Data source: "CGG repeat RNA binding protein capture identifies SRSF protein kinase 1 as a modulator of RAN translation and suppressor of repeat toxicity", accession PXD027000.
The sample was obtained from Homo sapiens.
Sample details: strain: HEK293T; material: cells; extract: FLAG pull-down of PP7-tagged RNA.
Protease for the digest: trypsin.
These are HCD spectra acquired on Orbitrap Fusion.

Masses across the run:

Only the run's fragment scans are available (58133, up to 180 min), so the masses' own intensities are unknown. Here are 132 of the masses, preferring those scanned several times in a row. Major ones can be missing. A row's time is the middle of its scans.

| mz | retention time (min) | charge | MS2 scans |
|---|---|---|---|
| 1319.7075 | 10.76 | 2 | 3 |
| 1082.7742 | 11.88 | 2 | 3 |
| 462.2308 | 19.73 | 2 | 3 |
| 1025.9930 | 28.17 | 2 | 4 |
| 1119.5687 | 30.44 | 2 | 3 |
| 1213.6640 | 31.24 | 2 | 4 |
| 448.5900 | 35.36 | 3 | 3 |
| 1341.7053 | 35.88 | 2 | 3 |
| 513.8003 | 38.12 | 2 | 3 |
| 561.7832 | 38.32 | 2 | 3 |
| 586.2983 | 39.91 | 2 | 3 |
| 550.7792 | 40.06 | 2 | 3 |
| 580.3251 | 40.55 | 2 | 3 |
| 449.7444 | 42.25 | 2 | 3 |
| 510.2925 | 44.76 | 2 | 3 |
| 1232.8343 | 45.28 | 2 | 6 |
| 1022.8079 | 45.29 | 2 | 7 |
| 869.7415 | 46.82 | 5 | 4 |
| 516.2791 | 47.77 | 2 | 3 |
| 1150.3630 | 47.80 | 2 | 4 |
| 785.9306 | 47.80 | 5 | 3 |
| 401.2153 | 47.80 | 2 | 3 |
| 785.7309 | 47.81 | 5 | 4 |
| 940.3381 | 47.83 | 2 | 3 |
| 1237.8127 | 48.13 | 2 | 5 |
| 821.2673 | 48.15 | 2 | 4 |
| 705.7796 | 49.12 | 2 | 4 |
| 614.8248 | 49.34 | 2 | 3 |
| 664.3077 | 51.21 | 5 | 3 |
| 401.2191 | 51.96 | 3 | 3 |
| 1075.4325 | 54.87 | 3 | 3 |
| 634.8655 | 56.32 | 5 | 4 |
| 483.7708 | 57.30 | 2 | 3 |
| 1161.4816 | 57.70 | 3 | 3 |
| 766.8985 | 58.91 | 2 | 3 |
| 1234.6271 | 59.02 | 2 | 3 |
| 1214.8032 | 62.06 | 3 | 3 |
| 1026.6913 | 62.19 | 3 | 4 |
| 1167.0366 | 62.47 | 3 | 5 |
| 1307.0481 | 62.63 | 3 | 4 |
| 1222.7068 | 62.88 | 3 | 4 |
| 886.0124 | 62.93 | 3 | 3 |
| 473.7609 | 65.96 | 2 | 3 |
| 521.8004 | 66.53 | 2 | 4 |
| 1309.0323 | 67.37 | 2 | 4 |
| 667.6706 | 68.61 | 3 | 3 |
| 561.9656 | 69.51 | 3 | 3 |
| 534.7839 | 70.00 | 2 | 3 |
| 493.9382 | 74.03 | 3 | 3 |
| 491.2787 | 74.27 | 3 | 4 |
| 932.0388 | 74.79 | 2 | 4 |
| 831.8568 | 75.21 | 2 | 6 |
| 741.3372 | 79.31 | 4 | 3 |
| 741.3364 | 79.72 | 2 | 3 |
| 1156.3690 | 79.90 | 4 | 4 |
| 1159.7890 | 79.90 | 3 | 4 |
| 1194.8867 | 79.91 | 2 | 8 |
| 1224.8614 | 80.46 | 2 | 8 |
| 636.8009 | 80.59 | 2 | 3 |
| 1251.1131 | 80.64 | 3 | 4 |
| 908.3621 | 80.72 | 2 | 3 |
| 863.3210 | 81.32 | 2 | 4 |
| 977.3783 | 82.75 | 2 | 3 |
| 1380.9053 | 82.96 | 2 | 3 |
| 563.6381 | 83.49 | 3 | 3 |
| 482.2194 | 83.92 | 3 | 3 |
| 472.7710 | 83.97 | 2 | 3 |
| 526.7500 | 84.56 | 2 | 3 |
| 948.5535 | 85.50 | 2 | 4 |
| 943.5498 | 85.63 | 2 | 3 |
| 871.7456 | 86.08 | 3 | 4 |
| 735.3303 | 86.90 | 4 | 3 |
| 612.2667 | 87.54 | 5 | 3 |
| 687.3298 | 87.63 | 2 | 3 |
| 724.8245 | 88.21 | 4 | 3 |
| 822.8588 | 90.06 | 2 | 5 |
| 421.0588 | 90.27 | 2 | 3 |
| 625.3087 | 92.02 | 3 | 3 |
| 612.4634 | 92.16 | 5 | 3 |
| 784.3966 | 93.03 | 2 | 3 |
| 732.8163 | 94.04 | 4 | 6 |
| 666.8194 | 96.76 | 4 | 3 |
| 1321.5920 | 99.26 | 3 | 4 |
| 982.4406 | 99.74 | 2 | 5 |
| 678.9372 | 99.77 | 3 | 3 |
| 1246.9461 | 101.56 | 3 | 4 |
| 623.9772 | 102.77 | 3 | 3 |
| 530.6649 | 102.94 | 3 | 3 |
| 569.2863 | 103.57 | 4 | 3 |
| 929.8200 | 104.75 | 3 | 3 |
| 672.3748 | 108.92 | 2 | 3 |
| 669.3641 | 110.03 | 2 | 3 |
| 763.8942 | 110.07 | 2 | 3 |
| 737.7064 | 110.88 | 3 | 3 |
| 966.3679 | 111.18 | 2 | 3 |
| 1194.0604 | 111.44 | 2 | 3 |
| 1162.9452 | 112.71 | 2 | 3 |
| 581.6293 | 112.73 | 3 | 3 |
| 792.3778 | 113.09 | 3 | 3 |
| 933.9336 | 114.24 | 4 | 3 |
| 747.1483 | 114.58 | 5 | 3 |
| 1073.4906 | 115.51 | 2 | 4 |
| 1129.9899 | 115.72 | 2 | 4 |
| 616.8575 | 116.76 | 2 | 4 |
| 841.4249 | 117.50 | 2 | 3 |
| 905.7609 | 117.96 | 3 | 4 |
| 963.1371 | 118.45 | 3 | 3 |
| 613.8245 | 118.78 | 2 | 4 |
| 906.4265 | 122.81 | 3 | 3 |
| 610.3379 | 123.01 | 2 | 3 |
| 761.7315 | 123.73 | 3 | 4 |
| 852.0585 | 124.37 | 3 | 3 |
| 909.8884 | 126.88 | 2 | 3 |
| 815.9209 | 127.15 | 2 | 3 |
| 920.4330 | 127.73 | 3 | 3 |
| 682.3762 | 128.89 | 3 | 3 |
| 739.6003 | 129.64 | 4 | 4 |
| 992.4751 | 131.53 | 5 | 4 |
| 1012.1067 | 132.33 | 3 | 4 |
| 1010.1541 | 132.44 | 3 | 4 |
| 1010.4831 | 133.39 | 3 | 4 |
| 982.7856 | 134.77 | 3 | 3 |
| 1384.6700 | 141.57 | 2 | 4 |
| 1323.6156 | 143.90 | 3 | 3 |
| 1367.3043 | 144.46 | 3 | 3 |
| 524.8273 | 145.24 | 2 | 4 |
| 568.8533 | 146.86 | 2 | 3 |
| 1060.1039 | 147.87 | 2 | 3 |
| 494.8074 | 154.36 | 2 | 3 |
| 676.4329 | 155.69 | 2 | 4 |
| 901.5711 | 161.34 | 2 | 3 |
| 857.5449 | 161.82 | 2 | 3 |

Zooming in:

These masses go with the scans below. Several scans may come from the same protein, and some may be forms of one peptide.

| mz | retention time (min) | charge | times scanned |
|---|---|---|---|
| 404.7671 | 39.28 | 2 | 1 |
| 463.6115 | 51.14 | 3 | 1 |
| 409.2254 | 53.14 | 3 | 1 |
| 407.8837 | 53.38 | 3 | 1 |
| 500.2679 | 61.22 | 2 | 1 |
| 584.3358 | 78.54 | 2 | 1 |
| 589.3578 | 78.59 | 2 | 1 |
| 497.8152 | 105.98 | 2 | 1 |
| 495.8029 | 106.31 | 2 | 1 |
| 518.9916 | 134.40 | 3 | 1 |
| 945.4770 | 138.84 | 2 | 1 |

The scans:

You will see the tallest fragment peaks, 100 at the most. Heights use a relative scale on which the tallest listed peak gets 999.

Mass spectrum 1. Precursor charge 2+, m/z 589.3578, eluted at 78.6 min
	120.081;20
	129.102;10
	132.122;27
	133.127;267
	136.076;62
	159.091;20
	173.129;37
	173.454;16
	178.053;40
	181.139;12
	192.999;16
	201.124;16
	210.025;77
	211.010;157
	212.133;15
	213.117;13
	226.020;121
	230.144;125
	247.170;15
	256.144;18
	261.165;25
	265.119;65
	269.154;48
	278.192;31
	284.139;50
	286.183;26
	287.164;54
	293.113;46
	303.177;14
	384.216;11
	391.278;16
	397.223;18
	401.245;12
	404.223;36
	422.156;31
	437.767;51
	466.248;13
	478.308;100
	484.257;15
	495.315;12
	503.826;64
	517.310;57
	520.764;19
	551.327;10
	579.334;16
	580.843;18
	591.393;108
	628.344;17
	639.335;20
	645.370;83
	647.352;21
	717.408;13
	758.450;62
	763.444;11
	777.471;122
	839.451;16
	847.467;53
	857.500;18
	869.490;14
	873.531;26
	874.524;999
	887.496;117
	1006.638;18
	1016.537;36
Assignment: GNK[+4.0251]PWISLPR[+6.0201] (almost certain)
Peak labels: 181.139 y1, 278.192 y2, 391.278 y3, 478.308 y4, 591.393 y5, 777.471 y6, 874.524 y7, 437.767 y7(2+), 1006.638 y8, 503.826 y8(2+), 401.245 b4, 261.165 y2-NH3, 857.500 y7-NH3, 495.315 y8-NH3(2+), 286.183 b3-H2O, 287.164 b3-NH3, 384.216 b4-NH3, 580.843 parent-NH3(2+), 173.129 int(IS-CO), 201.124 int(IS), 247.170 int(NK[+4.0251]), 256.144 int(PW-CO), 284.139 int(PW), 397.223 int(PWI), 484.257 int(PWIS), 159.091 imm. W

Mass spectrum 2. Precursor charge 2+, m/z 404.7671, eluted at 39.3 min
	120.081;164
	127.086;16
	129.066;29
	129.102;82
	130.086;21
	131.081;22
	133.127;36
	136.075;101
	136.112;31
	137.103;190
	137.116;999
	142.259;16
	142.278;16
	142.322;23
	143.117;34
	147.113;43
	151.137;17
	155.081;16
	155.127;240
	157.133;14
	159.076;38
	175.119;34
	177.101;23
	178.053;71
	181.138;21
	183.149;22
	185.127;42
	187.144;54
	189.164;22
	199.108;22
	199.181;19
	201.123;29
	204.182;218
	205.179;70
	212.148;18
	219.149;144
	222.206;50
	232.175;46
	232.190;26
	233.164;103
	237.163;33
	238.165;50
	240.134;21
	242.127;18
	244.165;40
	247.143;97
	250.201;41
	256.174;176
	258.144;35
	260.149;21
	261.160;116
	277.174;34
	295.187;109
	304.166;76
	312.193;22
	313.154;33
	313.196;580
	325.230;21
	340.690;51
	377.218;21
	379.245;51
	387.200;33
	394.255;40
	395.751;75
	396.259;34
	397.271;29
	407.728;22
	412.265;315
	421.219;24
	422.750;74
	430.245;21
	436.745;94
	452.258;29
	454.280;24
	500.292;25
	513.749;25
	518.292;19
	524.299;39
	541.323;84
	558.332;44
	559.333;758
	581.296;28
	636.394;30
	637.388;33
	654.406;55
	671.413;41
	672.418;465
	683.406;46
Assignment: K[+8.0142]IFVGTK[+8.0142] (almost certain)
Peak labels: 155.127 y1, 256.174 y2, 313.196 y3, 412.265 y4, 559.333 y5, 672.418 y6, 250.201 b2, 397.271 b3, 654.406 b6, 137.116 y1-H2O, 238.165 y2-H2O, 295.187 y3-H2O, 394.255 y4-H2O, 541.323 y5-H2O, 232.190 b2-H2O, 636.394 b6-H2O, 222.206 a2, 131.081 int(GT-CO), 159.076 int(GT), 219.149 int(FV-CO), 233.164 int(IF-CO), 240.134 int(VGT-H2O), 247.143 int(FV), 258.144 int(VGT), 261.160 int(IF), 304.166 int(FVG), 120.081 imm. F

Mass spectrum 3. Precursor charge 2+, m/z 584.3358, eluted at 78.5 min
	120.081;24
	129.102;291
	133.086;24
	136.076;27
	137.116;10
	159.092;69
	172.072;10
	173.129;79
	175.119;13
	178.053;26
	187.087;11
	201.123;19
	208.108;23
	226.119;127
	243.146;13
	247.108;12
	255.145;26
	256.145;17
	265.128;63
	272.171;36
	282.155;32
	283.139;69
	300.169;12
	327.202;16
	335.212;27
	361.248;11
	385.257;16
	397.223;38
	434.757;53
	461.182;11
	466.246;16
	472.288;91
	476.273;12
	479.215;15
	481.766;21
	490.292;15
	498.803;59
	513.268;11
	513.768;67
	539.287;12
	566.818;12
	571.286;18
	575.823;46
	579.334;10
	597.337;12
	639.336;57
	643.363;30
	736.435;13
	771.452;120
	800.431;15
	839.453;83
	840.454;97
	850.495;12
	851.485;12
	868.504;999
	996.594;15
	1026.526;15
Assignment: GNKPWISLPR (almost certain)
Peak labels: 175.119 y1, 272.171 y2, 385.257 y3, 472.288 y4, 771.452 y6, 868.504 y7, 434.757 y7(2+), 996.594 y8, 498.803 y8(2+), 172.072 b2, 300.169 b3, 397.223 b4, 255.145 y2-NH3, 850.495 y7-H2O, 851.485 y7-NH3, 490.292 y8-NH3(2+), 282.155 b3-H2O, 283.139 b3-NH3, 575.823 parent-NH3(2+), 173.129 int(IS-CO), 201.123 int(IS), 243.146 int(NK), 597.337 int(PWISL), 159.092 imm. W

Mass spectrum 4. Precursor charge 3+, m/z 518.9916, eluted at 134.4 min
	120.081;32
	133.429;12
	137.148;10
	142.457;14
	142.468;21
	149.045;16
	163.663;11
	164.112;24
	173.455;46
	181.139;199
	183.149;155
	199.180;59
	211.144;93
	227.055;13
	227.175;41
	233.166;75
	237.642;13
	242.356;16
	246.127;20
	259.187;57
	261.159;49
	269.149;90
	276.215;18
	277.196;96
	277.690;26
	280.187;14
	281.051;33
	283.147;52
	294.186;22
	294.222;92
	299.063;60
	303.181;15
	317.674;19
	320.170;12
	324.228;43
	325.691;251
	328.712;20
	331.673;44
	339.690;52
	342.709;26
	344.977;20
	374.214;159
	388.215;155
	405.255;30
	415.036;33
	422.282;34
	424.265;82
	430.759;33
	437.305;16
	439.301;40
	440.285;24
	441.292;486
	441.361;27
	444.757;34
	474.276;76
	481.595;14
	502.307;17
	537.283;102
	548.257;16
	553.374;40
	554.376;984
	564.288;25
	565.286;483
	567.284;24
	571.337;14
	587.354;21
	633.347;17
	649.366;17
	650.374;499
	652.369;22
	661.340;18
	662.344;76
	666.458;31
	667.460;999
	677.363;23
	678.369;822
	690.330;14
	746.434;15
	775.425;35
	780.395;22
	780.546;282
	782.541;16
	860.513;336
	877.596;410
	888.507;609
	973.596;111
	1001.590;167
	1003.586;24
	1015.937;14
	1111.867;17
Assignment: LR[+6.0201]EC[+57.0215]LPLIIFLR[+6.0201] (almost certain)
Peak labels: 181.139 y1, 294.222 y2, 441.292 y3, 554.376 y4, 277.690 y4(2+), 667.460 y5, 780.546 y6, 877.596 y7, 439.301 y7(2+), 276.215 b2, 405.255 b3, 565.286 b4, 283.147 b4(2+), 678.369 b5, 339.690 b5(2+), 775.425 b6, 388.215 b6(2+), 888.507 b7, 444.757 b7(2+), 1001.590 b8, 164.112 y1-NH3, 277.196 y2-NH3, 424.265 y3-NH3, 259.187 b2-NH3, 548.257 b4-NH3, 661.340 b5-NH3, 650.374 a5, 860.513 a7, 973.596 a8, 183.149 int(LP-CO), 199.180 int(LI-CO), 211.144 int(LP), 227.175 int(LI), 233.166 int(IF-CO), 261.159 int(IF), 324.228 int(LPL), 120.081 imm. F

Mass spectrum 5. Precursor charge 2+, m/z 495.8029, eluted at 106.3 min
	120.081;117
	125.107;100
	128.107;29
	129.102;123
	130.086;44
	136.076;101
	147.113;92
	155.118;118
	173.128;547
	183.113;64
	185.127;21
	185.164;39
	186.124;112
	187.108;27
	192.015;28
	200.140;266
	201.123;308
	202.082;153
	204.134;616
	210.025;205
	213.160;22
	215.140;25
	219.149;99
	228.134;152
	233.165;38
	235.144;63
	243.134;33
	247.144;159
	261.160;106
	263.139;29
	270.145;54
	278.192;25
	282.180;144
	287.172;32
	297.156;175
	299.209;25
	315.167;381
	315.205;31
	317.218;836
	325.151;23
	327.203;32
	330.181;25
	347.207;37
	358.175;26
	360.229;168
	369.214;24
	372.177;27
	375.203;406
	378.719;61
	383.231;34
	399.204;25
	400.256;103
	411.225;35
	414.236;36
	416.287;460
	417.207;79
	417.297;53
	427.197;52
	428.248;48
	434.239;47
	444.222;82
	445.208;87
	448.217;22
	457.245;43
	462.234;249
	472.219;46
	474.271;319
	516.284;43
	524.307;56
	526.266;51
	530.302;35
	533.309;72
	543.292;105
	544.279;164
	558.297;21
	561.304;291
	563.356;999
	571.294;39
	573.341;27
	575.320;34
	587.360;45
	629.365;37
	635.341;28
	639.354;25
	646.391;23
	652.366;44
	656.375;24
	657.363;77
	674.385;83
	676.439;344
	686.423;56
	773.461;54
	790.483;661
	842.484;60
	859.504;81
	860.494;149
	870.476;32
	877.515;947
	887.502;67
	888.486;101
Assignment: LSNIFVIGK (almost certain)
Peak labels: 147.113 y1, 204.134 y2, 317.218 y3, 416.287 y4, 563.356 y5, 282.180 y5(2+), 676.439 y6, 790.483 y7, 877.515 y8, 201.123 b2, 315.167 b3, 428.248 b4, 575.320 b5, 674.385 b6, 129.102 y1-H2O, 130.086 y1-NH3, 186.124 y2-H2O, 187.108 y2-NH3, 299.209 y3-H2O, 773.461 y7-NH3, 859.504 y8-H2O, 860.494 y8-NH3, 183.113 b2-H2O, 297.156 b3-H2O, 411.225 b4-NH3, 558.297 b5-NH3, 656.375 b6-H2O, 657.363 b6-NH3, 173.128 a2, 287.172 a3, 400.256 a4, 646.391 a6, 185.164 int(VI-CO), 200.140 int(NI-CO), 202.082 int(SN), 213.160 int(VI), 219.149 int(FV-CO), 228.134 int(NI), 233.165 int(IF-CO), 247.144 int(FV), 261.160 int(IF), 360.229 int(IFV), 375.203 int(NIF), 462.234 int(SNIF), 474.271 int(NIFV), 120.081 imm. F

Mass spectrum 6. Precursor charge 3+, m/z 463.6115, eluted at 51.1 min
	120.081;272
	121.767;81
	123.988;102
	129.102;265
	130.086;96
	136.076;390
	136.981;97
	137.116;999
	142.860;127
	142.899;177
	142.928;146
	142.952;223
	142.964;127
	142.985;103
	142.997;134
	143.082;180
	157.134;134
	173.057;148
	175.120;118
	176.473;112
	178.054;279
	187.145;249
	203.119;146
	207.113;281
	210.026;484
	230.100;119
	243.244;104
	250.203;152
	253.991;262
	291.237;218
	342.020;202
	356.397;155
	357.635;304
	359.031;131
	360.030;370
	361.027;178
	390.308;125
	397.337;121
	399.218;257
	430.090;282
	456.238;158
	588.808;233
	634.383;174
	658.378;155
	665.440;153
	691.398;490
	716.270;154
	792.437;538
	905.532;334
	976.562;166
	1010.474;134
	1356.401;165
Assignment: LK[+8.0142]YALTGDEVK[+8.0142]K[+8.0142] (almost certain)
Peak labels: 291.237 y2, 390.308 y3, 634.383 y5, 691.398 y6, 792.437 y7, 905.532 y8, 976.562 y9, 250.203 b2, 137.116 y1-H2O, 187.145 y3-NH3(2+), 136.076 imm. Y

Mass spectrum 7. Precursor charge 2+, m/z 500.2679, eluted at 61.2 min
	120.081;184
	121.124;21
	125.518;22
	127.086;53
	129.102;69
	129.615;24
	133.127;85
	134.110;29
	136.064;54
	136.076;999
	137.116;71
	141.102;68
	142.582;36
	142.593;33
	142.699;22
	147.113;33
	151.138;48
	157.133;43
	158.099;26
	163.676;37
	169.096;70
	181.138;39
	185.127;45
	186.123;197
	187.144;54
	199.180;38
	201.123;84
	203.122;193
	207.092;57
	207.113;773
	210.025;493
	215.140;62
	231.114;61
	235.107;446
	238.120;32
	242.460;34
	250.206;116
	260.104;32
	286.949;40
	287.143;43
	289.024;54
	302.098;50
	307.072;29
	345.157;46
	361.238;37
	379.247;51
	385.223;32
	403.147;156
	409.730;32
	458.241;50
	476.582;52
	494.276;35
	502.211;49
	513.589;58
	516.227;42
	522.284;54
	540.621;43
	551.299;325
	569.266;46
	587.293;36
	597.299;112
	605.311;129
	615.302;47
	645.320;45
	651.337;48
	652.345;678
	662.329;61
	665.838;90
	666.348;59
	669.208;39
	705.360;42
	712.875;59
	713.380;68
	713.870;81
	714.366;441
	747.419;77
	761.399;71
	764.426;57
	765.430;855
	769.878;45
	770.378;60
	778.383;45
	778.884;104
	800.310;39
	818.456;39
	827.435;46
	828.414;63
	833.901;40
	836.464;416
Assignment: YALTGDEVK[+4.0251] (almost certain)
Peak labels: 151.138 y1, 250.206 y2, 379.247 y3, 494.276 y4, 551.299 y5, 652.345 y6, 765.430 y7, 836.464 y8, 235.107 b2, 133.127 y1-H2O, 134.110 y1-NH3, 361.238 y3-H2O, 747.419 y7-H2O, 818.456 y8-H2O, 409.730 y8-H2O(2+), 207.113 a2, 157.133 int(AL-CO), 185.127 int(AL), 187.144 int(LT-CO), 215.140 int(LT), 302.098 int(GDE), 403.147 int(TGDE), 136.076 imm. Y

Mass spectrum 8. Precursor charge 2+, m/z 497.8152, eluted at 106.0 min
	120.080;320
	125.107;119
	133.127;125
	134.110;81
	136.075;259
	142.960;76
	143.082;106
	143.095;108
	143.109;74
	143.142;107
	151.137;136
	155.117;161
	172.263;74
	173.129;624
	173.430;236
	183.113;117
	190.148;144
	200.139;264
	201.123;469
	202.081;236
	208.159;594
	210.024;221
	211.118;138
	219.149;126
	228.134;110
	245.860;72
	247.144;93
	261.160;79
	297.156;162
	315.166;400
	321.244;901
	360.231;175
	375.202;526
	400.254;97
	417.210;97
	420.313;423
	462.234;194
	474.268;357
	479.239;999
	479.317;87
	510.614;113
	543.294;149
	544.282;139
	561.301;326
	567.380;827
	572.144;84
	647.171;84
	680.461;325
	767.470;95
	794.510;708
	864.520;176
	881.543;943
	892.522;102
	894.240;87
Relative to scan 5, the neutral mass is about 4.02 Da heavier. Shared peaks include that scan's b2 and b3. Shifted by that mass: scan 5's y1 to 151.137, y2 to 208.159, y3 to 321.244, y4 to 420.313, y5 to 567.380.
Assignment: LSNIFVIGK[+4.0251] (almost certain)
Peak labels: 151.137 y1, 208.159 y2, 321.244 y3, 420.313 y4, 567.380 y5, 680.461 y6, 794.510 y7, 881.543 y8, 201.123 b2, 315.166 b3, 133.127 y1-H2O, 134.110 y1-NH3, 190.148 y2-H2O, 864.520 y8-NH3, 183.113 b2-H2O, 297.156 b3-H2O, 173.129 a2, 200.139 int(NI-CO), 202.081 int(SN), 219.149 int(FV-CO), 228.134 int(NI), 247.144 int(FV), 261.160 int(IF), 360.231 int(IFV), 375.202 int(NIF), 462.234 int(SNIF), 474.268 int(NIFV), 120.080 imm. F

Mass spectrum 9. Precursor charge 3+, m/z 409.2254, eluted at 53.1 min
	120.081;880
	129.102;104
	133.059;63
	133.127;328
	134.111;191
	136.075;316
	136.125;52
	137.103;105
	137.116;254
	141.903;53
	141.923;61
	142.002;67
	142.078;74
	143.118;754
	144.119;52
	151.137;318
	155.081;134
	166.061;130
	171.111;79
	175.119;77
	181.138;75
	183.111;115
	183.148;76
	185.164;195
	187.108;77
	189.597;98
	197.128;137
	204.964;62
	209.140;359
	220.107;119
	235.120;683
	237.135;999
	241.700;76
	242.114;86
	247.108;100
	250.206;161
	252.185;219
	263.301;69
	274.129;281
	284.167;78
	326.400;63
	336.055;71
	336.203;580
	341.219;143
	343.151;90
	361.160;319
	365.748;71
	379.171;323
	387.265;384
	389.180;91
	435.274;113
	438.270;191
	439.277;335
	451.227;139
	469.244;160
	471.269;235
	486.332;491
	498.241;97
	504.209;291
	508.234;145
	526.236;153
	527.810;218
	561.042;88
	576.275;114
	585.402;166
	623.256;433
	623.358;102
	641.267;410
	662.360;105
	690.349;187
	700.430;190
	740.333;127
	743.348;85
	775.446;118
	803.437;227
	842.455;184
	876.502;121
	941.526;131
Assignment: HPGSFDVVHVK[+4.0251] (almost certain)
Peak labels: 151.137 y1, 250.206 y2, 387.265 y3, 486.332 y4, 585.402 y5, 700.430 y6, 235.120 b2, 379.171 b4, 526.236 b5, 641.267 b6, 740.333 b7, 133.127 y1-H2O, 134.111 y1-NH3, 274.129 b3-H2O, 361.160 b4-H2O, 508.234 b5-H2O, 623.256 b6-H2O, 498.241 a5, 242.114 int(PGS), 336.203 int(VVH), 389.180 int(PGSF), 435.274 int(VVHV), 451.227 int(DVVH), 504.209 int(PGSFD), 120.081 imm. F

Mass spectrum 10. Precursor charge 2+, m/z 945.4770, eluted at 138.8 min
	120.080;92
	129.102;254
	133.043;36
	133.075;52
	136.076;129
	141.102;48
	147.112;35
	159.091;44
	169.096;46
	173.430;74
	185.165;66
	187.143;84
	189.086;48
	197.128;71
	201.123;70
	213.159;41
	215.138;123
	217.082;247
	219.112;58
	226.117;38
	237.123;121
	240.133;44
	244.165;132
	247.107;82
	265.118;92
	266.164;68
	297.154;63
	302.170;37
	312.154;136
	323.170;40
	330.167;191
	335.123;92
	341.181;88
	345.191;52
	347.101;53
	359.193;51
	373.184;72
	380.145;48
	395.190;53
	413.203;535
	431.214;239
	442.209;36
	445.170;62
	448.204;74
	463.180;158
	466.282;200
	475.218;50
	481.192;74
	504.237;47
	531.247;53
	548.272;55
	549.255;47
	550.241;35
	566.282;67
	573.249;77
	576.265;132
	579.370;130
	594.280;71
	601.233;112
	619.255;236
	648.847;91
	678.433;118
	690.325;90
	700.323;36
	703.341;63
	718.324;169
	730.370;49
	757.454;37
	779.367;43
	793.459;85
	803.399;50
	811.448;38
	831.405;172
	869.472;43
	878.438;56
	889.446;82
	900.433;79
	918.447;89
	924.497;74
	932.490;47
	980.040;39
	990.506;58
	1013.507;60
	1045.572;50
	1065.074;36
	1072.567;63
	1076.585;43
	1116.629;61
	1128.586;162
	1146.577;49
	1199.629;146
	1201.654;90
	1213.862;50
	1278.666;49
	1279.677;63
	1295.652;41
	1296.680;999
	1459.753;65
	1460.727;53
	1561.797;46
Assignment: TDITYPAGFMDVISIDK[+4.0251] (almost certain)
Peak labels: 266.164 y2, 466.282 y4, 579.370 y5, 678.433 y6, 793.459 y7, 924.497 y8, 1128.586 y10, 1199.629 y11, 1296.680 y12, 648.847 y12(2+), 1459.753 y13, 730.370 y13(2+), 217.082 b2, 330.167 b3, 431.214 b4, 594.280 b5, 1278.666 y12-H2O, 1279.677 y12-NH3, 312.154 b3-H2O, 413.203 b4-H2O, 576.265 b5-H2O, 189.086 a2, 302.170 a3, 566.282 a5, 141.102 int(PA-CO), 169.096 int(PA), 185.165 int(VI-CO), 187.143 int(IT-CO), 197.128 int(IT-H2O), 201.123 int(IS), 213.159 int(VI), 215.138 int(IT), 226.117 int(PAG), 237.123 int(TY-CO), 247.107 int(TY-H2O), 265.118 int(TY), 373.184 int(PAGF), 619.255 int(PAGFMD), 120.080 imm. F, 136.076 imm. Y

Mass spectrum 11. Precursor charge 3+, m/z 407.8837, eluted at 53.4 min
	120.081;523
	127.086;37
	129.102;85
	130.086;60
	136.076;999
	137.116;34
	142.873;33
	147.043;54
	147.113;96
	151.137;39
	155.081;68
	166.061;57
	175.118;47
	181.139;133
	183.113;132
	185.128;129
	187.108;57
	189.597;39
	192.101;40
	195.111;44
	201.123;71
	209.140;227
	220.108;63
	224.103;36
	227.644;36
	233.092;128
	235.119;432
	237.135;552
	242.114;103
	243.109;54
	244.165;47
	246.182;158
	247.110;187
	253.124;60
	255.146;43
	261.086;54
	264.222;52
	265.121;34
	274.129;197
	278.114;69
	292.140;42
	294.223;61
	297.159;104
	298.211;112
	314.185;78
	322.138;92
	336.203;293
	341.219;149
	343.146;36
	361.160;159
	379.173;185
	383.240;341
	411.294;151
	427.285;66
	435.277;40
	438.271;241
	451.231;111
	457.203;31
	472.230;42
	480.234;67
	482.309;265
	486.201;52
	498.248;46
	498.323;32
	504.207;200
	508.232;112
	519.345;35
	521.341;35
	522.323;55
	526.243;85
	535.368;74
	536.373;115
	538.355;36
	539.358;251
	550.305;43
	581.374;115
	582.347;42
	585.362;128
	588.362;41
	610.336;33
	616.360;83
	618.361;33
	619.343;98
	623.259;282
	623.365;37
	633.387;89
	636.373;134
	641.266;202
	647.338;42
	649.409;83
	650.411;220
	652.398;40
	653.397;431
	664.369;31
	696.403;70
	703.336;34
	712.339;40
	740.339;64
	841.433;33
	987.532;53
Against scan 9, the neutral mass is about 4.03 Da lighter. Recurring here: that scan's b2, b4, b5, b6 and b7. Shifted by that mass: that scan's y1 to 147.113, y2 to 246.182, y3 to 383.240, y4 to 482.309, y5 to 581.374.
Assignment: HPGSFDVVHVK (almost certain)
Peak labels: 147.113 y1, 246.182 y2, 383.240 y3, 482.309 y4, 581.374 y5, 696.403 y6, 987.532 y9, 235.119 b2, 292.140 b3, 379.173 b4, 526.243 b5, 641.266 b6, 740.339 b7, 129.102 y1-H2O, 130.086 y1-NH3, 274.129 b3-H2O, 361.160 b4-H2O, 508.232 b5-H2O, 623.259 b6-H2O, 498.248 a5, 712.339 a7, 224.103 int(PGS-H2O), 242.114 int(PGS), 336.203 int(VVH), 451.231 int(DVVH), 504.207 int(PGSFD), 120.081 imm. F

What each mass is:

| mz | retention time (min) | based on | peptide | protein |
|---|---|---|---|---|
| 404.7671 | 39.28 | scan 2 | K[+8.0142]IFVGTK[+8.0142] | RPS4X |
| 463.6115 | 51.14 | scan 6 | LK[+8.0142]YALTGDEVK[+8.0142]K[+8.0142] | RPS4X (or a close relative) |
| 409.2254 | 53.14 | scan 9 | HPGSFDVVHVK[+4.0251] | RPS4X (or a close relative) |
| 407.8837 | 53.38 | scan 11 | HPGSFDVVHVK | RPS4X (or a close relative) |
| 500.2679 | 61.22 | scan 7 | YALTGDEVK[+4.0251] | RPS4X (or a close relative) |
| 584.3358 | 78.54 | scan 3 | GNKPWISLPR | RPS4X (or a close relative) |
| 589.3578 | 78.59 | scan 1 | GNK[+4.0251]PWISLPR[+6.0201] | RPS4X (or a close relative) |
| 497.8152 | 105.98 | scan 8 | LSNIFVIGK[+4.0251] | RPS4X |
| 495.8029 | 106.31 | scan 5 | LSNIFVIGK | RPS4X |
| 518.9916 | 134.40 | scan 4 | LR[+6.0201]EC[+57.0215]LPLIIFLR[+6.0201] | RPS4X |
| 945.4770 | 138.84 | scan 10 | TDITYPAGFMDVISIDK[+4.0251] | RPS4X |

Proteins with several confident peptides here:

- Scans 1, 2, 3, 4, 5, 6, 7, 8, 9, 10 and 11: 8 peptides of Small ribosomal subunit protein eS4, X isoform (RPS4X, P62701). These scans cover residues 38-49, 52-63, 78-94, 128-134, 201-211 and 222-240 of its 263 residues. 4 of the peptides could also come from a close relative.